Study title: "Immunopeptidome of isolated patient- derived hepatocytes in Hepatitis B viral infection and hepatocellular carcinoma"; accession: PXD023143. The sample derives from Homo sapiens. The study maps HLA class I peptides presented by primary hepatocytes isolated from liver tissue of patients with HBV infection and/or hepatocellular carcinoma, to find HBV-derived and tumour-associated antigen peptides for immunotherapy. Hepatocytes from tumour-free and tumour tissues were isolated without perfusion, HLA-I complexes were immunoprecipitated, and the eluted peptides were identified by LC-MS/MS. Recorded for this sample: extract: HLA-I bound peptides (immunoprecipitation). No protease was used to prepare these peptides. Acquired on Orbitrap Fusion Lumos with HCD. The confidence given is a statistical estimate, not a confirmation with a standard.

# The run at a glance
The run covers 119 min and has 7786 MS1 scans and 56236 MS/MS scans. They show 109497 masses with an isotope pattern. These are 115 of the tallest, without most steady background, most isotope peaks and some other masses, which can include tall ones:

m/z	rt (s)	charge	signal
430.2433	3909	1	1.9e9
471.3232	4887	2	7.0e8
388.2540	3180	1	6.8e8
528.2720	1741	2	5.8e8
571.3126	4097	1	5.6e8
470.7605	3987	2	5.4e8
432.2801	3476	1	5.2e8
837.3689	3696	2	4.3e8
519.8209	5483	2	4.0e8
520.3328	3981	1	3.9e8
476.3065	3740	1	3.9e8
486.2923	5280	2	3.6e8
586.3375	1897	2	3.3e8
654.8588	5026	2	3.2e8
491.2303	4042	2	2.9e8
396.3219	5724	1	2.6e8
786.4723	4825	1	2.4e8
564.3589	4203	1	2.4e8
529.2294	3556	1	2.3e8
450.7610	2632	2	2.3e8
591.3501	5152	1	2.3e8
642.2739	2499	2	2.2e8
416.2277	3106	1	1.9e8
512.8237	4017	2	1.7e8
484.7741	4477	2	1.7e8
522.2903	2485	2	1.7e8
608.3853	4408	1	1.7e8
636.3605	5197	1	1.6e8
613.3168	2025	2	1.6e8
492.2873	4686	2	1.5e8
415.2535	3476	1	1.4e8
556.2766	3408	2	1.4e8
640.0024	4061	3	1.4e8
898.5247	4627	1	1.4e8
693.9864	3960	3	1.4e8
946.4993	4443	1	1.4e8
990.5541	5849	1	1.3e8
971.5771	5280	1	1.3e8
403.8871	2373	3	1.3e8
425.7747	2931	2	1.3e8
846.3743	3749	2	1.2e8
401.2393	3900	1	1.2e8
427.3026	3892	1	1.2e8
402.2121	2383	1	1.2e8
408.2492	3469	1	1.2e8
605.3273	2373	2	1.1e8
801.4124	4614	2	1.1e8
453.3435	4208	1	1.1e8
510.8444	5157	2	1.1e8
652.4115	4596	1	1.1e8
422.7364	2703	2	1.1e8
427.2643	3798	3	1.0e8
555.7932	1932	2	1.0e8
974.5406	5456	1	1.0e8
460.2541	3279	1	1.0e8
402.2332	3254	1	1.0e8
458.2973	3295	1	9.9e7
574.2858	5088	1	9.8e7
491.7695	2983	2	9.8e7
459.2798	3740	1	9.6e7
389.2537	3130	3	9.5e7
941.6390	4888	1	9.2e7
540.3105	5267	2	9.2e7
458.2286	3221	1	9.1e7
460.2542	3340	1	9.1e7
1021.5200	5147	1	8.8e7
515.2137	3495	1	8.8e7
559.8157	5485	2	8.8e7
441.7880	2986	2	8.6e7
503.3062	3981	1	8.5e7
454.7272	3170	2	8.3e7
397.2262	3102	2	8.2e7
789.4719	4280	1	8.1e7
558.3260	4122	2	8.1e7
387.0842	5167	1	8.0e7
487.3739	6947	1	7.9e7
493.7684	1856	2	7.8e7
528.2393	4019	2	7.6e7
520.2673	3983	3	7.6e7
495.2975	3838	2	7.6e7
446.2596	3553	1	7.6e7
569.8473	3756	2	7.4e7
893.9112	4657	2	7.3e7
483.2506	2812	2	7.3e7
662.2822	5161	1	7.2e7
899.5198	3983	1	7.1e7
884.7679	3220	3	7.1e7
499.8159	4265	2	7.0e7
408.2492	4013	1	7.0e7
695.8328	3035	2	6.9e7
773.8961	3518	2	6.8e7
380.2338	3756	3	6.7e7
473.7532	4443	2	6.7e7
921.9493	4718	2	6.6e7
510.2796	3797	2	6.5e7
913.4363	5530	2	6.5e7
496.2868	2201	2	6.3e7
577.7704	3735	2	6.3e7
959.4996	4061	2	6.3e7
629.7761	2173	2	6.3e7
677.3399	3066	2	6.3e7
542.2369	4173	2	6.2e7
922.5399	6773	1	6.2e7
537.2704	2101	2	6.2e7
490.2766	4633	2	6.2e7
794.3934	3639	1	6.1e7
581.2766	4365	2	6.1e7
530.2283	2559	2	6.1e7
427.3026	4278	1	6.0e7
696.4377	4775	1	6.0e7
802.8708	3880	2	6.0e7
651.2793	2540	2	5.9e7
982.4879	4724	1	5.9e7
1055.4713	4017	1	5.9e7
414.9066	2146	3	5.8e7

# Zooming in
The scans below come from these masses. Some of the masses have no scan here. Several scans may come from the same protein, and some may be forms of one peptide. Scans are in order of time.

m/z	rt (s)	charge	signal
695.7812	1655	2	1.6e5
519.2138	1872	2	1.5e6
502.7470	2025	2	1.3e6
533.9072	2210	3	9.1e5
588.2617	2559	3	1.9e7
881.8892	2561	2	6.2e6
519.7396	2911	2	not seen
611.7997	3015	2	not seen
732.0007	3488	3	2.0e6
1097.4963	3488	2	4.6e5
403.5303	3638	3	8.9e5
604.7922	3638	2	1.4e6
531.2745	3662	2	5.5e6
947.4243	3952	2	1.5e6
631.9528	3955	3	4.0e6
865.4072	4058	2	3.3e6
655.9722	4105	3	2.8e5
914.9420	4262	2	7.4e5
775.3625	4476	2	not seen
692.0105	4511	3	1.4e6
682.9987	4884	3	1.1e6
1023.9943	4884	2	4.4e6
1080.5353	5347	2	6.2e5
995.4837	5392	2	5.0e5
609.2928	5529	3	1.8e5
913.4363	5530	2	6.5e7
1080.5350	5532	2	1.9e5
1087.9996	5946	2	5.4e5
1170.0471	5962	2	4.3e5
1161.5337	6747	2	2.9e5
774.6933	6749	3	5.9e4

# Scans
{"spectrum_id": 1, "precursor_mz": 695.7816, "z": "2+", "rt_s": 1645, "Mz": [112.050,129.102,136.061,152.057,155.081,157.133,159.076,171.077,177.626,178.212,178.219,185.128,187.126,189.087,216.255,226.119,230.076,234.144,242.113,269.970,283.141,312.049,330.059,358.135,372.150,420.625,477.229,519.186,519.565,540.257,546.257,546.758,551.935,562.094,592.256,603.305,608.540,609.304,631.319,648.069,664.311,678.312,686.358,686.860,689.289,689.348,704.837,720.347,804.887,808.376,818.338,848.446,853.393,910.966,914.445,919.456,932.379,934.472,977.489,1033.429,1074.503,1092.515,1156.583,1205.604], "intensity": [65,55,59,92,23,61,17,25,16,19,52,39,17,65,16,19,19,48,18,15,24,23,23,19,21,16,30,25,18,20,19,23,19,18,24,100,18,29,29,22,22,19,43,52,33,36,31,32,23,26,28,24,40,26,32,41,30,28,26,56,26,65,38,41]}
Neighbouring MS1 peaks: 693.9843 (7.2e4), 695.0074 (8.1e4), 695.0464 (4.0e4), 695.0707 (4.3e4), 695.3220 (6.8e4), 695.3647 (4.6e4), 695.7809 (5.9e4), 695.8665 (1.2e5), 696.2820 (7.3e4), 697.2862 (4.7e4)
Assigned peaks: 230.08: b2 | 358.14: b3 | 372.15: y3 | 519.19: y4 | 689.29: y6 | 818.34: y7 | 932.38: y8 | 1033.43: y9
Candidate: NDQTNEGIM[Oxidation]HES (90%)
Protein: Carbamoyl-phosphate synthase [ammonia], mitochondrial (CPS1, P31327)

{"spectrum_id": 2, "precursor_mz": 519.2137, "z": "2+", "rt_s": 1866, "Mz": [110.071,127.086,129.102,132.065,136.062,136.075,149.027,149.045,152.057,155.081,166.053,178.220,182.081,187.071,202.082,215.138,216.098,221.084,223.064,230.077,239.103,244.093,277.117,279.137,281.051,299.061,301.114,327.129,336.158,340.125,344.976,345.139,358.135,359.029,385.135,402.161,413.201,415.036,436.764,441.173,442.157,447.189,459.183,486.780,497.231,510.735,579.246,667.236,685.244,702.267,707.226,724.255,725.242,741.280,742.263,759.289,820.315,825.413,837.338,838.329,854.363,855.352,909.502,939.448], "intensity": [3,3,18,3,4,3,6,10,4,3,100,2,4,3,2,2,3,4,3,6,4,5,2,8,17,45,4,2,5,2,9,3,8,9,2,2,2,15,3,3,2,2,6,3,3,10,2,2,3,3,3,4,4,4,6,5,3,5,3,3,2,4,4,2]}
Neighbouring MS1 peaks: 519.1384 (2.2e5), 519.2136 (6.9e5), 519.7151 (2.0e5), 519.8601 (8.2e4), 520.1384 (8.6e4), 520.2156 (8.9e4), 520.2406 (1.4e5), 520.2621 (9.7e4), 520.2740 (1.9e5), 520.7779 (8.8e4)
Compared with scan 1, this peptide measures about 353.14 Da lighter. Recurring here: scan 1's b2 and b3. Moved by the same mass: scan 1's y4 to 166.05 (y1 here), y6 to 336.16 (y3 here), y8 to 579.25 (y5 here).
Assigned peaks: 166.05: y1 | 187.07: internal-EG | 202.08: a2 | 215.14: y2-CH4SO | 216.10: internal-TN | 230.08: b2 | 244.09: internal-DQ | 279.14: y2 | 301.11: internal-NEG | 327.13: internal-DQT-H2O | 336.16: y3 | 340.13: b3-H2O | 345.14: internal-DQT | 358.14: b3 | 402.16: internal-TNEG | 441.17: b4-H2O | 442.16: b4-NH3 | 447.19: y4-H2O | 459.18: b4 | 579.25: y5 | 685.24: b6-NH3 | 702.27: b6 | 741.28: b7-H2O | 742.26: b7-NH3 | 759.29: b7 | 854.36: b8-H2O | 855.35: b8-NH3
Candidate: NDQTNEGIM[Oxidation] (99%)
Protein: Carbamoyl-phosphate synthase [ammonia], mitochondrial (CPS1, P31327)

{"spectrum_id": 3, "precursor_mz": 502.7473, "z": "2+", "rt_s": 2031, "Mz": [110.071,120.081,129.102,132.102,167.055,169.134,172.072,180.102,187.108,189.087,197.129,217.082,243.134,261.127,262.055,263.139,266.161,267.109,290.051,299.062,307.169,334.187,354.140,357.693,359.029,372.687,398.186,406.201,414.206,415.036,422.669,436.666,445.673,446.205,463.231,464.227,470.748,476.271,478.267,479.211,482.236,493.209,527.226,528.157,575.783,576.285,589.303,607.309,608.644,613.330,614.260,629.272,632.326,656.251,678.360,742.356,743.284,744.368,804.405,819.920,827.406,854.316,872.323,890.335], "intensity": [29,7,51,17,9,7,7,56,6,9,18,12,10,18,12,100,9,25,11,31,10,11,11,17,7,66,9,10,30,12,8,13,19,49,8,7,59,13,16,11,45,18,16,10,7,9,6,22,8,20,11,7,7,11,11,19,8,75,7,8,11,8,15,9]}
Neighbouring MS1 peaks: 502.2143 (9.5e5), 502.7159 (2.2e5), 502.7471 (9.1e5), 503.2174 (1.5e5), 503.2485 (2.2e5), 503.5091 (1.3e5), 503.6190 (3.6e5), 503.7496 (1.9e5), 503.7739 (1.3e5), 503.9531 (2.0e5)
Assigned peaks: 110.07: immonium H | 120.08: immonium F | 197.13: b2-CH4SO | 261.13: b2 | 263.14: y2 | 334.19: b3-CH4SO | 354.14: internal-HES | 372.69: y6++ | 398.19: b3 | 414.21: y7-CH4SO++ | 446.21: y7++ | 463.23: b4-CH4SO | 470.75: parent-CH4SO++ | 478.27: y4 | 482.24: internal-HESK | 527.23: b4 | 589.30: y5-H2O | 607.31: y5 | 614.26: b5 | 678.36: b6-CH4SO | 742.36: b6 | 744.37: y6 | 827.41: y7-CH4SO
Candidate: IM[Oxidation]HESKPF (99%)
Protein: Carbamoyl-phosphate synthase [ammonia], mitochondrial (CPS1, P31327)

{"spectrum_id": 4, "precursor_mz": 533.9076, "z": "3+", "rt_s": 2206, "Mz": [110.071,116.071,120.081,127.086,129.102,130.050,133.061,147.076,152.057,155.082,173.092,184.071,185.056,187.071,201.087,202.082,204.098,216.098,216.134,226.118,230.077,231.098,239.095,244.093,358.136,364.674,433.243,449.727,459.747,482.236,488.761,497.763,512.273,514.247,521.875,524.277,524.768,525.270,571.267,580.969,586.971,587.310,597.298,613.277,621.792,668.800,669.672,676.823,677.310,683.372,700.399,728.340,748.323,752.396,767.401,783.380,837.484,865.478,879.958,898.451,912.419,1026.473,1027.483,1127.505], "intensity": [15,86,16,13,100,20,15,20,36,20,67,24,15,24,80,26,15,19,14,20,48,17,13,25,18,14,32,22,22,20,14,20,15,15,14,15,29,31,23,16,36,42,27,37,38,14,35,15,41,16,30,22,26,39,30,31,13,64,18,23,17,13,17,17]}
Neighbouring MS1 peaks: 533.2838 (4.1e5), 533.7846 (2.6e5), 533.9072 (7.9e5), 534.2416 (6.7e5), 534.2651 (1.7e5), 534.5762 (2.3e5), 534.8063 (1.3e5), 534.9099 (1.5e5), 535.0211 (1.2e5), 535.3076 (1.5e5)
Compared with scan 1, this peptide measures about 209.15 Da heavier. Recurring here: scan 1's b2 and b3. Shifted by that mass: that scan's y4 to 728.34 (y6 here), y6 to 898.45 (y8 here), y7 to 1027.48 (y9 here).
Assigned peaks: 110.07: immonium H | 116.07: y1 | 202.08: a2 | 230.08: b2 | 358.14: b3 | 364.67: y6++ | 449.73: y8++ | 482.24: internal-HESK | 514.25: y9++ | 571.27: y10++ | 597.30: y5 | 613.28: y11-NH3++ | 621.79: y11++ | 676.82: y12-H2O++ | 677.31: y12-NH3++ | 728.34: y6 | 898.45: y8 | 1027.48: y9
Candidate: NDQTNEGIMHESKP (99%)
Protein: Carbamoyl-phosphate synthase [ammonia], mitochondrial (CPS1, P31327)

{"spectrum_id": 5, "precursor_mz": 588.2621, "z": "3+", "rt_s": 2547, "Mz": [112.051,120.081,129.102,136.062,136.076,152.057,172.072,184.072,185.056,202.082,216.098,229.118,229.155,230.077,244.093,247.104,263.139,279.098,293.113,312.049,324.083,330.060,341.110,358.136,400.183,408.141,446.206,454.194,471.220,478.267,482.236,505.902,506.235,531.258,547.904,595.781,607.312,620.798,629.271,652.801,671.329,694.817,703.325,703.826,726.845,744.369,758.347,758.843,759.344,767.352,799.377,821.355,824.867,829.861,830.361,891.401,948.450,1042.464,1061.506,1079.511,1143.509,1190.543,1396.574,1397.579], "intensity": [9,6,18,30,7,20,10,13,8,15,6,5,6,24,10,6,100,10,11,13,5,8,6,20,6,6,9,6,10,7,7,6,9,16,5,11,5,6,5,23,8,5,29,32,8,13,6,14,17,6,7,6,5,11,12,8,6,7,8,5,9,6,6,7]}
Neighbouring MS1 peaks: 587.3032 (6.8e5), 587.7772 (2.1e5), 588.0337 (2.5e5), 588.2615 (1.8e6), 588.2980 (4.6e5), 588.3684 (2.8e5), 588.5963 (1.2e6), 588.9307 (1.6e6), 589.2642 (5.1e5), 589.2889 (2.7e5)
Relative to scan 1, the neutral mass is about 372.22 Da heavier. Shared peaks include that scan's b2 and b3. Moved by the same mass: scan 1's y3 to 744.37 (y6 here), y4 to 891.40 (y7 here), y6 to 1061.51 (y9 here), y7 to 1190.54 (y10 here).
Assigned peaks: 120.08: immonium F | 202.08: a2 | 216.10: internal-TN | 230.08: b2 | 244.09: internal-DQ | 263.14: y2 | 341.11: b3-NH3 | 358.14: b3 | 446.21: y7++ | 478.27: y4 | 482.24: internal-HESK | 531.26: y9++ | 595.78: y10++ | 607.31: y5 | 620.80: y11-CH4SO++ | 652.80: y11++ | 671.33: y12-CH4SO++ | 694.82: y12-NH3++ | 703.33: y12++ | 703.83: y12++ isotope | 744.37: y6 | 758.35: y13-H2O++ | 758.84: y13-NH3++ | 759.34: y13-NH3++ isotope | 767.35: y13++ | 824.87: y14++ | 891.40: y7 | 1061.51: y9 | 1190.54: y10
Candidate: NDQTNEGIM[Oxidation]HESKPF (99%)
Protein: Carbamoyl-phosphate synthase [ammonia], mitochondrial (CPS1, P31327)

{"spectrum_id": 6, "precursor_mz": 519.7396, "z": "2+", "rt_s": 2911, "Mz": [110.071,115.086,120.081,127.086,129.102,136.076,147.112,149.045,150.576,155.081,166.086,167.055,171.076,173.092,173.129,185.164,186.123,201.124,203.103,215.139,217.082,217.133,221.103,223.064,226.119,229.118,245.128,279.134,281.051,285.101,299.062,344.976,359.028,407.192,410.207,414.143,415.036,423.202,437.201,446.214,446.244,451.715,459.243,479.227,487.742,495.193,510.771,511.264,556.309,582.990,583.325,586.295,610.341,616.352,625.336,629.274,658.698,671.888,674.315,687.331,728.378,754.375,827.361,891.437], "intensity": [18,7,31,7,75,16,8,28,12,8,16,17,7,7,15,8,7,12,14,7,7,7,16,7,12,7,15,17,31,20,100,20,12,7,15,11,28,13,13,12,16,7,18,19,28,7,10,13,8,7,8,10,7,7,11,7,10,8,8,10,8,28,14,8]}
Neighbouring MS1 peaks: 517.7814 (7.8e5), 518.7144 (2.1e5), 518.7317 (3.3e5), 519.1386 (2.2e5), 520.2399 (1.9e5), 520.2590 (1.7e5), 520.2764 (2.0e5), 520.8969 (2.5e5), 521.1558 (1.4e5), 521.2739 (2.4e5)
Assigned peaks: 110.07: immonium H | 120.08: immonium F | 166.09: y1 | 221.10: b2-CH4SO | 285.10: b2 | 410.21: y3 | 414.14: b3 | 437.20: b7++ | 487.74: parent-CH4SO++ | 625.34: y5 | 629.27: b5 | 754.38: y6 | 891.44: y7
Candidate: M[Oxidation]HESKPFF (99%)
Protein: Carbamoyl-phosphate synthase [ammonia], mitochondrial (CPS1, P31327)

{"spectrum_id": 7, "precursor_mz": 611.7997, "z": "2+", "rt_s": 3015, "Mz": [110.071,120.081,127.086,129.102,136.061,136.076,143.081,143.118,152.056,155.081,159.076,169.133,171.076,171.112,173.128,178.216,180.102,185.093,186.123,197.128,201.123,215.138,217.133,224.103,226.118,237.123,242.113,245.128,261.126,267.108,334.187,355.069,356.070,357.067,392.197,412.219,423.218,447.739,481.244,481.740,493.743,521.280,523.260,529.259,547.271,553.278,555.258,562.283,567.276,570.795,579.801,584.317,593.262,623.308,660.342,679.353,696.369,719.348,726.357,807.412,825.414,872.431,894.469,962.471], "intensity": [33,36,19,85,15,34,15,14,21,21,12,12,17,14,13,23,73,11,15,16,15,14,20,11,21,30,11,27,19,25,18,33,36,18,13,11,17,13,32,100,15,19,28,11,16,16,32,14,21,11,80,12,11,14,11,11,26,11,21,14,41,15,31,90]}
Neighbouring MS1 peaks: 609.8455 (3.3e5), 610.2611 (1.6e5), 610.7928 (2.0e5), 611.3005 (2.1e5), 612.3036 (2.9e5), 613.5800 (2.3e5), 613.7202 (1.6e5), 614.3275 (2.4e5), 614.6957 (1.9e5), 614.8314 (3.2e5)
Against scan 3, this peptide measures about 218.10 Da heavier. Recurring here: scan 3's b2. Shifted by that mass, divided by the ion's charge: that scan's y2 to 481.24 (y4 here), y4 to 696.37 (y6 here), y5 to 825.41 (y7 here), y6 to 962.47 (y8 here), y6++ to 481.74 (y8++ here).
Assigned peaks: 110.07: immonium H | 120.08: immonium F | 197.13: b2-CH4SO | 237.12: y2 | 261.13: b2 | 334.19: b3-CH4SO | 392.20: internal-PFF | 481.24: y4 | 481.74: y8++ | 493.74: b8++ | 523.26: y9-CH4SO++ | 555.26: y9++ | 567.28: b9++ | 579.80: parent-CH4SO++ | 696.37: y6 | 825.41: y7 | 962.47: y8
Candidate: IM[Oxidation]HESKPFFA (99%)
Protein: Carbamoyl-phosphate synthase [ammonia], mitochondrial (CPS1, P31327)

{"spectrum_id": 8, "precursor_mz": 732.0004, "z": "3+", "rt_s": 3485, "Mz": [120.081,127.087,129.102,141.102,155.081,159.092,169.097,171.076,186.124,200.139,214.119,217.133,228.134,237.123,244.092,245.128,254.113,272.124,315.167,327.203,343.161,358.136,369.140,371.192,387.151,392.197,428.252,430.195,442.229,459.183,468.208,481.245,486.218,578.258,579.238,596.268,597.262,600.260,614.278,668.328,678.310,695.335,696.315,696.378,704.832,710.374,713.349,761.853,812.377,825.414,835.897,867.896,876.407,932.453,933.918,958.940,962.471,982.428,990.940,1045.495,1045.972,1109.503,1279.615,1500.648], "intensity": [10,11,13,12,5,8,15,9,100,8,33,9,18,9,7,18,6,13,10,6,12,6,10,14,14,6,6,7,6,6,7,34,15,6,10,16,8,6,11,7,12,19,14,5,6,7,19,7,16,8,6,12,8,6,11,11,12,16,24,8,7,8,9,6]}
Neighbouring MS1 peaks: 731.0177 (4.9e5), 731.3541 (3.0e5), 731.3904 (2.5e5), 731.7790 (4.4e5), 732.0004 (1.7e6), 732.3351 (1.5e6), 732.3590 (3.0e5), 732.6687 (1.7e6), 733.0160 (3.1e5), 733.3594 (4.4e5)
Compared with scan 7, this peptide measures about 971.39 Da heavier. Shared peaks include that scan's y2, y4, y6, y7 and y8.
Assigned peaks: 120.08: immonium F | 186.12: a2 | 214.12: b2 | 217.13: internal-PF-CO | 237.12: y2 | 244.09: internal-DQ | 245.13: internal-PF | 358.14: internal-NDQ | 392.20: internal-PFF | 442.23: internal-ESKP | 459.18: internal-NDQT | 481.25: y4 | 696.32: y12-NH3++ | 696.38: y6 | 704.83: y12++ | 761.85: y13++ | 812.38: y14++ | 825.41: y7 | 867.90: y15-NH3++ | 876.41: y15++ | 933.92: y16++ | 958.94: y17-CH4SO++ | 962.47: y8 | 982.43: y17-NH3++ | 990.94: y17++ | 1109.50: y9 | 1279.62: y11
Candidate: NVNDQTNEGIM[Oxidation]HESKPFFA (99%)
Protein: Carbamoyl-phosphate synthase [ammonia], mitochondrial (CPS1, P31327)

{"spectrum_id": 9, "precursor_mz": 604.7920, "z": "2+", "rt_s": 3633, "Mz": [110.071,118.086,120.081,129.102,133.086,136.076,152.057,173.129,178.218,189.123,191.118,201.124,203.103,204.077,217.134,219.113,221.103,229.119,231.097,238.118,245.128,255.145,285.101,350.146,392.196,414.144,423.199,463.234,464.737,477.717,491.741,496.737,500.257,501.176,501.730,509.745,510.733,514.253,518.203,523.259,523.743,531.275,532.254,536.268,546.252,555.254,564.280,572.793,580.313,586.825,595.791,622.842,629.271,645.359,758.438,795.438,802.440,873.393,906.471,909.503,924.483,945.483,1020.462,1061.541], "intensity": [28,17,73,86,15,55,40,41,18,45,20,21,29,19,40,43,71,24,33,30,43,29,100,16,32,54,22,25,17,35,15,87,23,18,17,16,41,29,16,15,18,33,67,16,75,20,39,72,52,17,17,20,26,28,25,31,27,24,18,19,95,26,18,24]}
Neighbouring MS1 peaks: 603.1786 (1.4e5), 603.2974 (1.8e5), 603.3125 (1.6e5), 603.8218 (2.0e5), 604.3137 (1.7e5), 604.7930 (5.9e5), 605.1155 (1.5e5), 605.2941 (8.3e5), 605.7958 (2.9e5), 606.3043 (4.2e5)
Relative to scan 6, the neutral mass is about 170.10 Da heavier. Shared peaks include that scan's b2, b3 and b5. Moved by the same mass: that scan's y3 to 580.31 (y5 here), y5 to 795.44 (y7 here), y6 to 924.48 (y8 here), y7 to 1061.54 (y9 here).
Assigned peaks: 110.07: immonium H | 118.09: y1 | 120.08: immonium F | 189.12: y2 | 221.10: b2-CH4SO | 285.10: b2 | 350.15: b3-CH4SO | 392.20: internal-PFF | 414.14: b3 | 463.23: internal-PFFA | 501.18: b4 | 501.73: b8-H2O++ | 510.73: b8++ | 531.28: y9++ | 546.25: b9++ | 572.79: parent-CH4SO++ | 580.31: y5 | 595.79: parent-H2O++ | 629.27: b5 | 795.44: y7 | 873.39: b7 | 906.47: y8-H2O | 924.48: y8 | 1020.46: b8 | 1061.54: y9
Candidate: M[Oxidation]HESKPFFAV (99%)
Protein: Carbamoyl-phosphate synthase [ammonia], mitochondrial (CPS1, P31327)

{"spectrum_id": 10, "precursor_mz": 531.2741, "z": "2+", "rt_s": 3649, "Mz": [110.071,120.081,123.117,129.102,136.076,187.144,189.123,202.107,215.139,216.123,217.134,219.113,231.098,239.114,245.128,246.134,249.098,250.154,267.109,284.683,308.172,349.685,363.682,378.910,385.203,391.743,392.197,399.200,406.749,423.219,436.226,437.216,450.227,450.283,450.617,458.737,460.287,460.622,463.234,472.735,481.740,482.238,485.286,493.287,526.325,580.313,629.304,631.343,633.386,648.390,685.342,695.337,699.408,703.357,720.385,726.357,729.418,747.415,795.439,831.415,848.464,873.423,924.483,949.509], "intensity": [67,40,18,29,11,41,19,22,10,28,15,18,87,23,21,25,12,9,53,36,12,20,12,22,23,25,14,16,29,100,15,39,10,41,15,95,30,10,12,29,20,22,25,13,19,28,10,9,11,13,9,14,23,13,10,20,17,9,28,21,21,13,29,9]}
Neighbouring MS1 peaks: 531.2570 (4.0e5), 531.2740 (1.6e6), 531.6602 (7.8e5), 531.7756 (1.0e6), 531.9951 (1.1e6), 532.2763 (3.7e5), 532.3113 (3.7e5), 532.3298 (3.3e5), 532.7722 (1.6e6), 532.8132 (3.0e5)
Against scan 9, this peptide measures about 147.04 Da lighter. Shared peaks include scan 9's y2, y5, y7 and y8. Moved by the same mass, divided by the ion's charge: that scan's b3 to 267.11 (b2 here), b5 to 482.24 (b4 here), b7 to 726.36 (b6 here), b8 to 873.42 (b7 here), b8++ to 437.22 (b7++ here).
Assigned peaks: 110.07: immonium H | 120.08: immonium F | 189.12: y2 | 239.11: a2 | 249.10: b2-H2O | 267.11: b2 | 363.68: b6++ | 392.20: internal-PFF | 437.22: b7++ | 463.23: internal-PFFA | 472.74: b8++ | 482.24: b4 | 580.31: y5 | 726.36: b6 | 795.44: y7 | 873.42: b7 | 924.48: y8
Candidate: HESKPFFAV (99%)
Protein: Carbamoyl-phosphate synthase [ammonia], mitochondrial (CPS1, P31327)

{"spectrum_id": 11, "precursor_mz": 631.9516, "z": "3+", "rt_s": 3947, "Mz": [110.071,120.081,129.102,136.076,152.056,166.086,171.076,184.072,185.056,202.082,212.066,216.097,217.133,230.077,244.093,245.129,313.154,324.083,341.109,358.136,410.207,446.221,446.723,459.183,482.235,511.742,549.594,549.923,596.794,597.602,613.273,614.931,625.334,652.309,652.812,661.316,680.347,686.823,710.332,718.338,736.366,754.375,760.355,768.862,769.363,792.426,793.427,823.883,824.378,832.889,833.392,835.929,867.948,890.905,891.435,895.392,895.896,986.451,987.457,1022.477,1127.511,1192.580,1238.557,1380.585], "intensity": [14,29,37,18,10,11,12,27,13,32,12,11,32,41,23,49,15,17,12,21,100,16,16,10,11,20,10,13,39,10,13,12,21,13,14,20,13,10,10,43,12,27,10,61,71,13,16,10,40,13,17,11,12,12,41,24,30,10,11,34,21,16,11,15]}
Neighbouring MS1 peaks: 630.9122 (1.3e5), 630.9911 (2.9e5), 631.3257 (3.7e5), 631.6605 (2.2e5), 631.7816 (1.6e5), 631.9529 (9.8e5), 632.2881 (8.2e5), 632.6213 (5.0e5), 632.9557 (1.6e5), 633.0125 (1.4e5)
Compared with scan 4, the neutral mass is about 294.13 Da heavier. Shared peaks include that scan's b2 and b3. Shifted by that mass, divided by the ion's charge: scan 4's y1 to 410.21 (y3 here), y5 to 891.44 (y7 here), y6 to 1022.48 (y8 here), y6++ to 511.74 (y8++ here), y8 to 1192.58 (y10 here).
Assigned peaks: 110.07: immonium H | 120.08: immonium F | 166.09: y1 | 202.08: a2 | 212.07: b2-H2O | 216.10: internal-TN | 217.13: internal-PF-CO | 230.08: b2 | 244.09: internal-DQ | 245.13: internal-PF | 313.15: y2 | 341.11: b3-NH3 | 358.14: b3 | 410.21: y3 | 446.22: y7++ | 446.72: y7++ isotope | 459.18: b4 | 482.24: internal-HESK | 511.74: y8++ | 596.79: y10++ | 625.33: y5 | 652.31: y11-H2O++ | 652.81: y11-H2O++ isotope | 661.32: y11++ | 718.34: y12++ | 736.37: y6-H2O | 754.38: y6 | 768.86: y13++ | 769.36: y13++ isotope | 823.88: y14-H2O++ | 824.38: y14-NH3++ | 832.89: y14++ | 833.39: y14++ isotope | 891.44: y7 | 1022.48: y8 | 1192.58: y10
Candidate: NDQTNEGIMHESKPFF (99%)
Protein: Carbamoyl-phosphate synthase [ammonia], mitochondrial (CPS1, P31327)

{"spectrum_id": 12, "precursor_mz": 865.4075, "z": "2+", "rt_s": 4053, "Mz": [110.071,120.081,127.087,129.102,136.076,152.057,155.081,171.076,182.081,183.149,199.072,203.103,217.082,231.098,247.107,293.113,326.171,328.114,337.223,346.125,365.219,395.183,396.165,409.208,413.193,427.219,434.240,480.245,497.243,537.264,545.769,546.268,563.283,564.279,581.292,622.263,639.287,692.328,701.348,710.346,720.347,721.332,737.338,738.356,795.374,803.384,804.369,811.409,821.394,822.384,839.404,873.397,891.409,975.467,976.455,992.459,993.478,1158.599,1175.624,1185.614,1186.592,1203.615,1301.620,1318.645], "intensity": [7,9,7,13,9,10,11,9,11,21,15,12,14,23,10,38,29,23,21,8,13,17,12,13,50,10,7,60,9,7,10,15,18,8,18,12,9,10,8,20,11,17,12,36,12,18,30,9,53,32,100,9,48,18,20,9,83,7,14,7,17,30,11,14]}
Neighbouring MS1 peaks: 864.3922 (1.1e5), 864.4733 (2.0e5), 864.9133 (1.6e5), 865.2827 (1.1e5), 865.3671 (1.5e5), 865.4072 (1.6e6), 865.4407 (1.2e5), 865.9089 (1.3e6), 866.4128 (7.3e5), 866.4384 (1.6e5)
Assigned peaks: 110.07: immonium H | 120.08: immonium F | 127.09: internal-PG-CO | 136.08: immonium Y | 155.08: internal-PG | 182.08: y1 | 199.07: internal-DT-H2O | 203.10: internal-TE-CO | 217.08: internal-DT | 231.10: internal-TE | 293.11: y2-H2O | 326.17: internal-PEV | 328.11: internal-DTE-H2O | 346.13: internal-DTE | 365.22: internal-PGPI | 395.18: b3-H2O | 396.17: b3-NH3 | 413.19: b3 | 427.22: internal-PEVT | 480.25: internal-PGPID | 497.24: b9++ | 545.77: b10++ | 581.29: internal-PEVTPG | 622.26: b5-NH3 | 639.29: b5 | 701.35: b13-H2O++ | 710.35: b13++ | 720.35: b6-H2O | 721.33: b6-NH3 | 737.34: y6 | 738.36: b6 | 811.41: a7 | 821.39: b7-H2O | 822.38: b7-NH3 | 839.40: b7 | 873.40: y8-H2O | 891.41: y8 | 975.47: b9-H2O | 976.46: b9-NH3 | 992.46: y9 | 993.48: b9 | 1175.62: a11 | 1185.61: b11-H2O | 1186.59: b11-NH3 | 1203.62: b11 | 1301.62: b12-NH3 | 1318.65: b12
Candidate: QFHPEVTPGPIDTEY (99%)
Protein: Carbamoyl-phosphate synthase [ammonia], mitochondrial (CPS1, P31327)

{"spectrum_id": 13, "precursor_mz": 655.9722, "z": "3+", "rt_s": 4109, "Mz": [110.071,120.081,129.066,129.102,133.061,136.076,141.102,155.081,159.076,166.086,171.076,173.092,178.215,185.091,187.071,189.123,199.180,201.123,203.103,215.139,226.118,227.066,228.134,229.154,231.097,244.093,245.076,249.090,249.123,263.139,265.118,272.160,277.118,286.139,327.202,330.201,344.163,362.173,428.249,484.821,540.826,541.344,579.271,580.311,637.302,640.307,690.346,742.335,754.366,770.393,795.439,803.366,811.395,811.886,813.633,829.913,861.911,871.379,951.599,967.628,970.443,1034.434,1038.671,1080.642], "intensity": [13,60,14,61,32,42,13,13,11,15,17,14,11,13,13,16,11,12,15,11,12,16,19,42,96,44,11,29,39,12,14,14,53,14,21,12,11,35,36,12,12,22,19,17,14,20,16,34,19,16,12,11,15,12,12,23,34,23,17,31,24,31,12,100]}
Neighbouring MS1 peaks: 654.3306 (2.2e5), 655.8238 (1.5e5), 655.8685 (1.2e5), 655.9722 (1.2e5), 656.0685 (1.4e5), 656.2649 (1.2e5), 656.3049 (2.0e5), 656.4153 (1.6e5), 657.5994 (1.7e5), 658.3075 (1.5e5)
Relative to scan 9, this peptide measures about 757.33 Da heavier. The peaks in common include scan 9's y2, y5 and y7.
Assigned peaks: 110.07: immonium H | 120.08: immonium F | 189.12: y2 | 227.07: b2-NH3 | 244.09: b2 | 580.31: y5 | 754.37: y13++ | 795.44: y7 | 811.40: y14++ | 829.91: y15-CH4SO++ | 861.91: y15++
Candidate: DQTNEGIM[Oxidation]HESKPFFAV (90%)
Protein: Carbamoyl-phosphate synthase [ammonia], mitochondrial (CPS1, P31327)

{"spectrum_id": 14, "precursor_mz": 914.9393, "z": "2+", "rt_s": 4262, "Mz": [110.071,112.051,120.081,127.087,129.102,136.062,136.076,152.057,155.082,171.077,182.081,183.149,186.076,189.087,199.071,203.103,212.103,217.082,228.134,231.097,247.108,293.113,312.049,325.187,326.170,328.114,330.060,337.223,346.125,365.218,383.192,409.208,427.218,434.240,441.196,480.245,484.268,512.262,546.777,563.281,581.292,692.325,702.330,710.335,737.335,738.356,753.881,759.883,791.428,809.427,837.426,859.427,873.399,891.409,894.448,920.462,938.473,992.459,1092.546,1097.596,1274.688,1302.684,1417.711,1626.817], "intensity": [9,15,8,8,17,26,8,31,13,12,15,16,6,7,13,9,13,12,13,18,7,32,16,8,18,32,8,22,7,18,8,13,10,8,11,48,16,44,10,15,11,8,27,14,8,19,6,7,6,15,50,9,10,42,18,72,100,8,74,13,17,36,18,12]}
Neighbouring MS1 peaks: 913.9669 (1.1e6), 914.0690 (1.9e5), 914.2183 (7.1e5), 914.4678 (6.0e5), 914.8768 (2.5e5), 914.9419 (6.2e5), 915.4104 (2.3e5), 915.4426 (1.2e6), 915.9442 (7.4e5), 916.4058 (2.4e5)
Relative to scan 12, this peptide measures about 99.06 Da heavier. Shared peaks include that scan's y1, y6, y8 and y9. Moved by the same mass: scan 12's b3 to 512.26 (b4 here), b5 to 738.36 (b6 here), b6 to 837.43 (b7 here), b7 to 938.47 (b8 here), b9 to 1092.55 (b10 here).
Assigned peaks: 110.07: immonium H | 120.08: immonium F | 127.09: internal-PG-CO | 136.08: immonium Y | 155.08: internal-PG | 182.08: y1 | 189.09: internal-DT-CO | 199.07: internal-DT-H2O | 203.10: internal-TE-CO | 217.08: internal-DT | 228.13: b2 | 231.10: internal-TE | 293.11: y2-H2O | 326.17: internal-PEV | 328.11: internal-DTE-H2O | 346.13: internal-DTE | 365.22: internal-PGPI | 383.19: internal-GPID | 427.22: internal-PEVT | 480.25: internal-PGPID | 484.27: a4 | 512.26: b4 | 546.78: b10++ | 581.29: internal-PEVTPG | 737.34: y6 | 738.36: b6 | 759.88: b14++ | 809.43: a7 | 837.43: b7 | 873.40: y8-H2O | 891.41: y8 | 920.46: b8-H2O | 938.47: b8 | 992.46: y9 | 1092.55: b10 | 1274.69: a12 | 1302.68: b12 | 1417.71: b13
Candidate: VQFHPEVTPGPIDTEY (99%)
Protein: Carbamoyl-phosphate synthase [ammonia], mitochondrial (CPS1, P31327)

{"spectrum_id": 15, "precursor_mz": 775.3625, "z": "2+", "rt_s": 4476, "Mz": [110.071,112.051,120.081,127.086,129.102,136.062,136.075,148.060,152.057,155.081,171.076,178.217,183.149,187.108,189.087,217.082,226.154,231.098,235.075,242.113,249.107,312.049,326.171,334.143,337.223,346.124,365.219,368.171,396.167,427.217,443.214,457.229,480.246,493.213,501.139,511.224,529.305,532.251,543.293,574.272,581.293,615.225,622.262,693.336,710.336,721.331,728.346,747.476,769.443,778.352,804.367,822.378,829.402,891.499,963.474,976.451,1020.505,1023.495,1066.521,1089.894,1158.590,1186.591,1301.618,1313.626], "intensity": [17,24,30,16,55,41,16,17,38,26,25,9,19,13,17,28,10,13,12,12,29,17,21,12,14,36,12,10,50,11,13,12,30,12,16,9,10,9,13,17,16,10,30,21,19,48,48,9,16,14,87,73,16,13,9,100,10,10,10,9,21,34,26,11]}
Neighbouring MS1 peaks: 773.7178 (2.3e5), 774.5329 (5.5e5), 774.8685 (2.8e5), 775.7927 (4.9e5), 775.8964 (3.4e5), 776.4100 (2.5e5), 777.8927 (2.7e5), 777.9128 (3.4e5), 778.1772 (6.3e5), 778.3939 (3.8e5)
Assigned peaks: 110.07: immonium H | 120.08: immonium F | 127.09: internal-PG-CO | 148.06: y1 | 155.08: internal-PG | 189.09: internal-DT-CO | 217.08: internal-DT | 231.10: y2-H2O | 249.11: y2 | 326.17: internal-PEV | 346.12: y3-H2O | 365.22: internal-PGPI | 368.17: a3 | 396.17: b3 | 427.22: internal-PEVT | 480.25: internal-PGPID | 574.27: y5 | 581.29: internal-PEVTPG | 622.26: b5 | 693.34: a6 | 710.34: y7-H2O | 721.33: b6 | 728.35: y7 | 804.37: b7-H2O | 822.38: b7 | 976.45: b9 | 1158.59: a11 | 1186.59: b11 | 1301.62: b12
Candidate: [Gln->pyro-Glu]-QFHPEVTPGPIDTE (99%)
Protein: Carbamoyl-phosphate synthase [ammonia], mitochondrial (CPS1, P31327)

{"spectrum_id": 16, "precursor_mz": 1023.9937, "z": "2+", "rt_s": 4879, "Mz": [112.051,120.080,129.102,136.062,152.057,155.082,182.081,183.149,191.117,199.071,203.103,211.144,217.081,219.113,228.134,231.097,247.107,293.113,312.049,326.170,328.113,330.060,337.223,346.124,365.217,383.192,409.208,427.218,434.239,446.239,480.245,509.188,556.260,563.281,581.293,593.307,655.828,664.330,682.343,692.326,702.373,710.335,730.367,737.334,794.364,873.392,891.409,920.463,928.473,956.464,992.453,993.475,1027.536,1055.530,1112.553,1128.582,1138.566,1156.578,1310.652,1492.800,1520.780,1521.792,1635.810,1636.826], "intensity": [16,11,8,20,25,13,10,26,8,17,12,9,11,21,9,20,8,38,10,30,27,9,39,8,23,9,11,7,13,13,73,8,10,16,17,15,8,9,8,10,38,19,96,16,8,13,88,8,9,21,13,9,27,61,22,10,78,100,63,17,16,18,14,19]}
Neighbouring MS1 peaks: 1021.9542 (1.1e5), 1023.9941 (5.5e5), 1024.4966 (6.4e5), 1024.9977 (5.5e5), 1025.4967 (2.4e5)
Relative to scan 14, the neutral mass is about 218.11 Da heavier. The peaks in common include scan 14's y1, y6, y8 and y9. Shifted by that mass: that scan's b2 to 446.24 (b4 here), b4 to 730.37 (b6 here), b6 to 956.46 (b8 here), b7 to 1055.53 (b9 here), b8 to 1156.58 (b10 here).
Assigned peaks: 120.08: immonium F | 155.08: internal-PG | 182.08: y1 | 183.15: internal-PI-CO | 191.12: a2 | 199.07: internal-DT-H2O | 203.10: internal-TE-CO | 211.14: internal-PI | 217.08: internal-DT | 219.11: b2 | 228.13: internal-VQ | 231.10: internal-TE | 293.11: y2-H2O | 326.17: internal-PEV | 328.11: internal-DTE-H2O | 346.12: internal-DTE | 365.22: internal-PGPI | 383.19: internal-GPID | 427.22: internal-PEVT | 446.24: b4 | 480.25: internal-PGPID | 509.19: y4-H2O | 556.26: internal-PIDTE | 581.29: internal-PEVTPG | 593.31: b5 | 655.83: b12++ | 702.37: a6 | 730.37: b6 | 737.33: y6 | 873.39: y8-H2O | 891.41: y8 | 928.47: a8 | 956.46: b8 | 992.45: y9 | 1027.54: a9 | 1055.53: b9 | 1128.58: a10 | 1138.57: b10-H2O | 1156.58: b10 | 1310.65: b12 | 1492.80: a14 | 1520.78: b14 | 1521.79: b14 isotope | 1635.81: b15 | 1636.83: b15 isotope
Candidate: FAVQFHPEVTPGPIDTEY (99%)
Protein: Carbamoyl-phosphate synthase [ammonia], mitochondrial (CPS1, P31327)

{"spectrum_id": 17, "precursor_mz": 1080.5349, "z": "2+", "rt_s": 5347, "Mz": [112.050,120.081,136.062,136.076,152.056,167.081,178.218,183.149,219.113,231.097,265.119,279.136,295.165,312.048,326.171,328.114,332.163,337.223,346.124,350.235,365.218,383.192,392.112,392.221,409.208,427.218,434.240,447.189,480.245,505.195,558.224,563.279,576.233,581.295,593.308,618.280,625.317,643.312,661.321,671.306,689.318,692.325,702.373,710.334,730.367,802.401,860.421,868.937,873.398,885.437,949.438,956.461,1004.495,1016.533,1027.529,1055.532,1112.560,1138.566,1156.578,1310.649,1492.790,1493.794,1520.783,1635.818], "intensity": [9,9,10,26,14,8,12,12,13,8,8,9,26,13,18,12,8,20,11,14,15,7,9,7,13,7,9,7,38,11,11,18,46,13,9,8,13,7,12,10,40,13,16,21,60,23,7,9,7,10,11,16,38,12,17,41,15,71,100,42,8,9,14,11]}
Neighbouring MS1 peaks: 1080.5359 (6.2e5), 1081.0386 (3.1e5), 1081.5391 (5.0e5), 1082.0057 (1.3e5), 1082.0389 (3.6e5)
Relative to scan 16, the neutral mass is about 113.08 Da heavier. The peaks in common include that scan's b5, b6, b8, b9, b10, b12, b14 and b15. Shifted by that mass: scan 16's y1 to 295.17 (y2 here), y8 to 1004.50 (y9 here).
Assigned peaks: 120.08: immonium F | 136.08: immonium Y | 219.11: b2 | 231.10: internal-TE | 295.17: y2 | 326.17: internal-PEV | 328.11: internal-DTE-H2O | 346.12: internal-DTE | 365.22: internal-PGPI | 383.19: internal-GPID | 427.22: internal-PEVT | 480.25: internal-PGPID | 581.30: internal-PEVTPG | 593.31: b5 | 702.37: a6 | 730.37: b6 | 860.42: b16-NH3++ | 868.94: b16++ | 956.46: b8 | 1004.50: y9 | 1027.53: a9 | 1055.53: b9 | 1138.57: b10-H2O | 1156.58: b10 | 1310.65: b12 | 1492.79: a14 | 1493.79: a14 isotope | 1520.78: b14 | 1635.82: b15
Candidate: FAVQFHPEVTPGPIDTEYL (99%)
Protein: Carbamoyl-phosphate synthase [ammonia], mitochondrial (CPS1, P31327)

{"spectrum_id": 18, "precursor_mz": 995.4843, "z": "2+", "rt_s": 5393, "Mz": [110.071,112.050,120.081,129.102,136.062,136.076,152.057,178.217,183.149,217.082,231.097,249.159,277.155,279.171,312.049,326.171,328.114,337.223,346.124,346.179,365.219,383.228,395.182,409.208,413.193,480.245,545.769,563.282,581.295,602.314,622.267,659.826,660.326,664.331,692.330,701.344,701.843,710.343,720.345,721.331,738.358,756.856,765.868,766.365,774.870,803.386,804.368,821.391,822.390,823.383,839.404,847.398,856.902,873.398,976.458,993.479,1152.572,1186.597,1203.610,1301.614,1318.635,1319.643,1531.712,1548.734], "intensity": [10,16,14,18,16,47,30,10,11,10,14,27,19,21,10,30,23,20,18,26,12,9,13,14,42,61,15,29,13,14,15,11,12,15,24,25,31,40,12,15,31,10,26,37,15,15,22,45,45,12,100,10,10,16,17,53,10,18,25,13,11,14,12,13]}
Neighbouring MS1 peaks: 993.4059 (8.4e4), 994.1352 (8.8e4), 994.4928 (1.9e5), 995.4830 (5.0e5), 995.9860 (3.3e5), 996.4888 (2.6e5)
Against scan 12, the neutral mass is about 260.15 Da heavier. The peaks in common include that scan's b3, b6, b7, b9, b10++, b11, b12 and b13++.
Assigned peaks: 110.07: immonium H | 120.08: immonium F | 136.08: immonium Y | 217.08: internal-DT | 231.10: internal-TE | 249.16: internal-YL-CO | 277.16: internal-YL | 279.17: y2 | 326.17: internal-PEV | 328.11: internal-DTE-H2O | 346.12: internal-DTE | 365.22: internal-PGPI | 395.18: b3-H2O | 413.19: b3 | 480.25: internal-PGPID | 545.77: b10++ | 581.30: internal-PEVTPG | 602.31: b11++ | 622.27: b5-NH3 | 659.83: b12++ | 660.33: b12++ isotope | 701.34: b13-H2O++ | 701.84: b13-H2O++ isotope | 710.34: b13++ | 720.35: b6-H2O | 721.33: b6-NH3 | 738.36: b6 | 765.87: b14-H2O++ | 766.37: b14-H2O++ isotope | 774.87: b14++ | 821.39: b7-H2O | 822.39: b7-H2O isotope | 839.40: b7 | 847.40: b15-H2O++ | 976.46: b9-NH3 | 993.48: b9 | 1186.60: b11-NH3 | 1203.61: b11 | 1301.61: b12-NH3 | 1318.64: b12 | 1319.64: b12 isotope | 1531.71: b14-NH3 | 1548.73: b14
Candidate: QFHPEVTPGPIDTEYLF (99%)
Protein: Carbamoyl-phosphate synthase [ammonia], mitochondrial (CPS1, P31327)

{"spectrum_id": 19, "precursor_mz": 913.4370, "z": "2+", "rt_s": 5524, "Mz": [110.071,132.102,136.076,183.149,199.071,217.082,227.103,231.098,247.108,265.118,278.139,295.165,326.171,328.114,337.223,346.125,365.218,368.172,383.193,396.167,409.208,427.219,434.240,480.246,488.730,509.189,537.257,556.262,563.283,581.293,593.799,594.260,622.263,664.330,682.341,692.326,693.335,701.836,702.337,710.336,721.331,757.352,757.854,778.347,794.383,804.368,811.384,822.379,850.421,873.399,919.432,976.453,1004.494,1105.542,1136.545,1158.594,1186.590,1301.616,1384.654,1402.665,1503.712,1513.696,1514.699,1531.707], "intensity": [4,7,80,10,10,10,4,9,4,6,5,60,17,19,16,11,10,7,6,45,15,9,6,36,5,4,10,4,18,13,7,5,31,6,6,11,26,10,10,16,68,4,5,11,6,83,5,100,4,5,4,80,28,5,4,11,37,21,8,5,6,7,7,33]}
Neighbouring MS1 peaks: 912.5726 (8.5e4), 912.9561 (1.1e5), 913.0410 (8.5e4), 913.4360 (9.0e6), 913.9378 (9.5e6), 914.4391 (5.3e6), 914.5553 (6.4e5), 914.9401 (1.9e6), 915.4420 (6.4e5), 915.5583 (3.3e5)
Compared with scan 15, this peptide measures about 276.15 Da heavier. Shared peaks include that scan's b3, b5, b6, b7, b9, b11 and b12. Moved by the same mass: that scan's y5 to 850.42 (y7 here), y7 to 1004.49 (y9 here).
Assigned peaks: 110.07: immonium H | 132.10: y1 | 136.08: immonium Y | 199.07: internal-DT-H2O | 217.08: internal-DT | 227.10: internal-PE | 231.10: internal-TE | 295.17: y2 | 326.17: internal-PEV | 328.11: internal-DTE-H2O | 346.13: internal-DTE | 365.22: internal-PGPI | 368.17: a3 | 383.19: internal-GPID | 396.17: b3 | 427.22: internal-PEVT | 480.25: internal-PGPID | 488.73: b9++ | 509.19: internal-DTEY | 537.26: b10++ | 556.26: internal-PIDTE | 581.29: internal-PEVTPG | 593.80: b11++ | 622.26: b5 | 693.34: a6 | 701.84: b13++ | 702.34: b13++ isotope | 721.33: b6 | 757.35: b14-H2O++ | 757.85: b14-H2O++ isotope | 794.38: a7 | 804.37: b7-H2O | 822.38: b7 | 850.42: y7 | 919.43: b8 | 976.45: b9 | 1004.49: y9 | 1105.54: y10 | 1158.59: a11 | 1186.59: b11 | 1301.62: b12 | 1384.65: b13-H2O | 1402.67: b13 | 1503.71: a14 | 1513.70: b14-H2O | 1514.70: b14-H2O isotope | 1531.71: b14
Candidate: [Gln->pyro-Glu]-QFHPEVTPGPIDTEYL (99%)
Protein: Carbamoyl-phosphate synthase [ammonia], mitochondrial (CPS1, P31327)

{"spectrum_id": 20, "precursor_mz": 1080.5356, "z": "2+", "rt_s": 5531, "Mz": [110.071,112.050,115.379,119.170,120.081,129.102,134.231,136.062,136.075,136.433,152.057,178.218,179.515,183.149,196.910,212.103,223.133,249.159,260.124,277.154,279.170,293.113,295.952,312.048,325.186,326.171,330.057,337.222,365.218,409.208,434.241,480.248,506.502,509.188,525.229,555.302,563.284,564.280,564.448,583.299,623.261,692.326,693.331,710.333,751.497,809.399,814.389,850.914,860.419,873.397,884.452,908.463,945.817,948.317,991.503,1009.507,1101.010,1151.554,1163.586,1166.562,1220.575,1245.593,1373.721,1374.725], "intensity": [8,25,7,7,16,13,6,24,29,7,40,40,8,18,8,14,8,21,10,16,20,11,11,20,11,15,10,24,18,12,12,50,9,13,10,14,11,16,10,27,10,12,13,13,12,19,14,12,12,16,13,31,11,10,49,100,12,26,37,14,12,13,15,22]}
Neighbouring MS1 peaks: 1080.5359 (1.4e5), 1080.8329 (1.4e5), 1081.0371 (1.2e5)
Relative to scan 18, the neutral mass is about 170.10 Da heavier. Recurring here: scan 18's y2. Shifted by that mass: scan 18's b3 to 583.30 (b5 here), b6 to 908.46 (b8 here), b7 to 1009.51 (b9 here), b9 to 1163.59 (b11 here), b11 to 1373.72 (b13 here).
Assigned peaks: 110.07: immonium H | 120.08: immonium F | 136.08: immonium Y | 279.17: y2 | 326.17: internal-PEV | 365.22: internal-PGPI | 480.25: internal-PGPID | 509.19: internal-DTEY | 555.30: a5 | 583.30: b5 | 809.40: b7 | 850.91: b16-H2O++ | 908.46: b8 | 991.50: b9-H2O | 1009.51: b9 | 1151.55: y10 | 1163.59: b11 | 1373.72: b13 | 1374.73: b13 isotope
Candidate: AVQFHPEVTPGPIDTEYLF (90%)
Protein: Carbamoyl-phosphate synthase [ammonia], mitochondrial (CPS1, P31327)

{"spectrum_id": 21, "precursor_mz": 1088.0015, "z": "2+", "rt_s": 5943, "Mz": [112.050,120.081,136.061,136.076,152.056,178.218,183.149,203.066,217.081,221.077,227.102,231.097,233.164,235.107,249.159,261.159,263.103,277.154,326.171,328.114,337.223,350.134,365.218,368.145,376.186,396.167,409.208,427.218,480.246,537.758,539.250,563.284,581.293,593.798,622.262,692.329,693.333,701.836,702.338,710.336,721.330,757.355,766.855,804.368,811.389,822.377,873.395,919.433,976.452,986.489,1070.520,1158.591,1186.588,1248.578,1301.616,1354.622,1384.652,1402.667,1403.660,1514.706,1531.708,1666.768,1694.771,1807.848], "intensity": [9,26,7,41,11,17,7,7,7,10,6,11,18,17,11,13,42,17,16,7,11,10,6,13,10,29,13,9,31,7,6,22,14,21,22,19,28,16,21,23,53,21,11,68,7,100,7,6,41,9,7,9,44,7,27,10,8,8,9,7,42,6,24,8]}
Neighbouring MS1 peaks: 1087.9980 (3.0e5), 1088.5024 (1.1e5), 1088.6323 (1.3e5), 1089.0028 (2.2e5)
Against scan 19, the neutral mass is about 349.13 Da heavier. Recurring here: scan 19's b8, b9, b11, b11++, b12, b13, b13++ and b14.
Assigned peaks: 120.08: immonium F | 136.08: immonium Y | 203.07: y2-H2O | 217.08: internal-DT | 221.08: y2 | 227.10: internal-PE | 231.10: internal-TE | 233.16: internal-LF-CO | 235.11: internal-FD-CO | 249.16: internal-YL-CO | 261.16: internal-LF | 263.10: internal-FD | 277.15: internal-YL | 326.17: internal-PEV | 350.13: y3-H2O | 365.22: internal-PGPI | 368.15: y3 | 376.19: internal-LFD | 396.17: b3 | 427.22: internal-PEVT | 480.25: internal-PGPID | 539.25: internal-YLFD | 581.29: internal-PEVTPG | 593.80: b11++ | 622.26: b5 | 693.33: a6 | 701.84: b13++ | 702.34: b13++ isotope | 721.33: b6 | 757.36: b14-H2O++ | 804.37: b7-H2O | 822.38: b7 | 919.43: b8 | 976.45: b9 | 1158.59: a11 | 1186.59: b11 | 1301.62: b12 | 1384.65: b13-H2O | 1402.67: b13 | 1403.66: b13 isotope | 1531.71: b14 | 1666.77: a15 | 1694.77: b15 | 1807.85: b16
Candidate: [Gln->pyro-Glu]-QFHPEVTPGPIDTEYLFDS (99%)
Protein: Carbamoyl-phosphate synthase [ammonia], mitochondrial (CPS1, P31327)

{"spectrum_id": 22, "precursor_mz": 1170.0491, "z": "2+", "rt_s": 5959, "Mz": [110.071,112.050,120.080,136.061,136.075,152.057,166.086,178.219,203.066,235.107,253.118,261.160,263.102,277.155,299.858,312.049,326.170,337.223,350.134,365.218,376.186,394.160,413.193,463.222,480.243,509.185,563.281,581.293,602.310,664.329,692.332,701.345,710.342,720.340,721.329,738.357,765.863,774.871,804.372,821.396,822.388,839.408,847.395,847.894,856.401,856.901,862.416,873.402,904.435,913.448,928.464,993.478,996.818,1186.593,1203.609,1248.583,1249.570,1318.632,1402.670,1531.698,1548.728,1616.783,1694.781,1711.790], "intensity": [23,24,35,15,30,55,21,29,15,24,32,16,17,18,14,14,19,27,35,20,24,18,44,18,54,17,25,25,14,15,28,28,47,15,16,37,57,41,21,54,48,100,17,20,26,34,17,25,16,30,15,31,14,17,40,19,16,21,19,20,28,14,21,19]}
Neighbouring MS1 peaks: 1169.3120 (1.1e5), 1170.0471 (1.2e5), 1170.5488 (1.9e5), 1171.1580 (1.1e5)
Compared with scan 18, the neutral mass is about 349.13 Da heavier. The peaks in common include that scan's b7, b9, b11, b11++, b12, b13++, b14 and b14++.
Assigned peaks: 110.07: immonium H | 120.08: immonium F | 136.08: immonium Y | 166.09: y1 | 203.07: internal-DS | 235.11: y2-H2O | 253.12: y2 | 261.16: internal-LF | 263.10: internal-FD | 277.16: internal-YL | 326.17: internal-PEV | 350.13: y3-H2O | 365.22: internal-PGPI | 376.19: internal-LFD | 394.16: internal-TEY | 413.19: b3 | 463.22: internal-LFDS | 480.24: internal-PGPID | 509.19: internal-DTEY | 581.29: internal-PEVTPG | 602.31: b11++ | 701.35: b13-H2O++ | 710.34: b13++ | 720.34: b6-H2O | 721.33: b6-NH3 | 738.36: b6 | 765.86: b14-H2O++ | 774.87: b14++ | 821.40: b7-H2O | 822.39: b7-NH3 | 839.41: b7 | 847.40: b15-H2O++ | 847.89: b15-NH3++ | 856.40: b15++ | 856.90: b15++ isotope | 904.44: b16-NH3++ | 993.48: b9 | 1186.59: b11-NH3 | 1203.61: b11 | 1249.57: y10 | 1318.63: b12 | 1402.67: b13-NH3 | 1531.70: b14-NH3 | 1548.73: b14 | 1694.78: b15-NH3 | 1711.79: b15
Candidate: QFHPEVTPGPIDTEYLFDSF (99%)
Protein: Carbamoyl-phosphate synthase [ammonia], mitochondrial (CPS1, P31327)

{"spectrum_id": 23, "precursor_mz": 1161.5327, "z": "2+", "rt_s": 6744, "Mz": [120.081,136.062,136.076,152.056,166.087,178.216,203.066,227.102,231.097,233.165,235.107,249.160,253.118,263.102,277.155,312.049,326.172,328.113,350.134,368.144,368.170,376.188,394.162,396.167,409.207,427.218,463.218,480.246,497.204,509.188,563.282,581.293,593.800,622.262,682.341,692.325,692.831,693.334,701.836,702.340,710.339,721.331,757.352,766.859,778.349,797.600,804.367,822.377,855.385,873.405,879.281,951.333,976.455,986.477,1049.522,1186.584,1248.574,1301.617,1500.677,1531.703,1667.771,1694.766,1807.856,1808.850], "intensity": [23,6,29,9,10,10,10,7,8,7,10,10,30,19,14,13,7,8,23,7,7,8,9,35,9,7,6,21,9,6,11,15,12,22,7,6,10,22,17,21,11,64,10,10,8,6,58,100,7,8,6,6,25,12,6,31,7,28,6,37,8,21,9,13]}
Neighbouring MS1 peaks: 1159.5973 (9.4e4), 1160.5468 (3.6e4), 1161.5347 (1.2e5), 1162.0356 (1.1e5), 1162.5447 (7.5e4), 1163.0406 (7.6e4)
Relative to scan 22, the neutral mass is about 17.03 Da lighter. The peaks in common include scan 22's y1 and y2. Shifted by that mass: scan 22's b3 to 396.17, b6 to 721.33, b7 to 822.38, b9 to 976.46, b11 to 1186.58.
Assigned peaks: 120.08: immonium F | 136.08: immonium Y | 166.09: y1 | 203.07: internal-DS | 227.10: internal-PE | 231.10: internal-TE | 235.11: y2-H2O | 249.16: internal-YL-CO | 253.12: y2 | 263.10: internal-FD | 277.16: internal-YL | 326.17: internal-PEV | 350.13: y3-H2O | 368.14: y3 | 368.17: a3 | 376.19: internal-LFD | 394.16: internal-TEY | 396.17: b3 | 427.22: internal-PEVT | 463.22: internal-LFDS | 480.25: internal-PGPID | 497.20: y4-H2O | 509.19: internal-DTEY | 581.29: internal-PEVTPG | 593.80: b11++ | 622.26: b5 | 692.83: b13-H2O++ | 693.33: a6 | 701.84: b13++ | 702.34: b13++ isotope | 721.33: b6 | 757.35: b14-H2O++ | 804.37: b7-H2O | 822.38: b7 | 976.46: b9 | 1186.58: b11 | 1301.62: b12 | 1500.68: y13 | 1531.70: b14 | 1694.77: b15 | 1807.86: b16 | 1808.85: b16 isotope
Candidate: [Gln->pyro-Glu]-QFHPEVTPGPIDTEYLFDSF (99%)
Protein: Carbamoyl-phosphate synthase [ammonia], mitochondrial (CPS1, P31327)

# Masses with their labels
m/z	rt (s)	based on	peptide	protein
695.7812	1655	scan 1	NDQTNEGIM[Oxidation]HES	CPS1
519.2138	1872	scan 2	NDQTNEGIM[Oxidation]	CPS1
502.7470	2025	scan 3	IM[Oxidation]HESKPF	CPS1
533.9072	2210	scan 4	NDQTNEGIMHESKP	CPS1
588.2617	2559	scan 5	NDQTNEGIM[Oxidation]HESKPF	CPS1
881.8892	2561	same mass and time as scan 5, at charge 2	NDQTNEGIM[Oxidation]HESKPF	CPS1
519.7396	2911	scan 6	M[Oxidation]HESKPFF	CPS1
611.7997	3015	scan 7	IM[Oxidation]HESKPFFA	CPS1
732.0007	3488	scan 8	NVNDQTNEGIM[Oxidation]HESKPFFA	CPS1
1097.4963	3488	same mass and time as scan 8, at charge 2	NVNDQTNEGIM[Oxidation]HESKPFFA	CPS1
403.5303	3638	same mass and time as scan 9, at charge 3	M[Oxidation]HESKPFFAV	CPS1
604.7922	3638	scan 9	M[Oxidation]HESKPFFAV	CPS1
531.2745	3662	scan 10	HESKPFFAV	CPS1
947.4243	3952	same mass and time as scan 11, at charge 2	NDQTNEGIMHESKPFF	CPS1
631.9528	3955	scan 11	NDQTNEGIMHESKPFF	CPS1
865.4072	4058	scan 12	QFHPEVTPGPIDTEY	CPS1
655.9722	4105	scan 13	DQTNEGIM[Oxidation]HESKPFFAV	CPS1
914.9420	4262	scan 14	VQFHPEVTPGPIDTEY	CPS1
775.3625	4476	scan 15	[Gln->pyro-Glu]-QFHPEVTPGPIDTE	CPS1
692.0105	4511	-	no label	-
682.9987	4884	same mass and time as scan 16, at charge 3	FAVQFHPEVTPGPIDTEY	CPS1
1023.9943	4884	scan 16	FAVQFHPEVTPGPIDTEY	CPS1
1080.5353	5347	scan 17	FAVQFHPEVTPGPIDTEYL	CPS1
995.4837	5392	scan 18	QFHPEVTPGPIDTEYLF	CPS1
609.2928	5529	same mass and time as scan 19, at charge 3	[Gln->pyro-Glu]-QFHPEVTPGPIDTEYL	CPS1
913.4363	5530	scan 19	[Gln->pyro-Glu]-QFHPEVTPGPIDTEYL	CPS1
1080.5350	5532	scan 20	AVQFHPEVTPGPIDTEYLF	CPS1
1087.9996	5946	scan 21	[Gln->pyro-Glu]-QFHPEVTPGPIDTEYLFDS	CPS1
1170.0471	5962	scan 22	QFHPEVTPGPIDTEYLFDSF	CPS1
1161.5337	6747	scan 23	[Gln->pyro-Glu]-QFHPEVTPGPIDTEYLFDSF	CPS1
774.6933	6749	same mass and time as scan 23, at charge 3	[Gln->pyro-Glu]-QFHPEVTPGPIDTEYLFDSF	CPS1

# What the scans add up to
- Scans 1, 2, 3, 4, 5, 6, 7, 8, 9, 10, 11, 12, 13, 14, 15, 16, 17, 18, 19, 20, 21, 22 and 23: 22 peptides of Carbamoyl-phosphate synthase [ammonia], mitochondrial (CPS1, P31327). These scans cover residues 355-394 of its 1500 residues.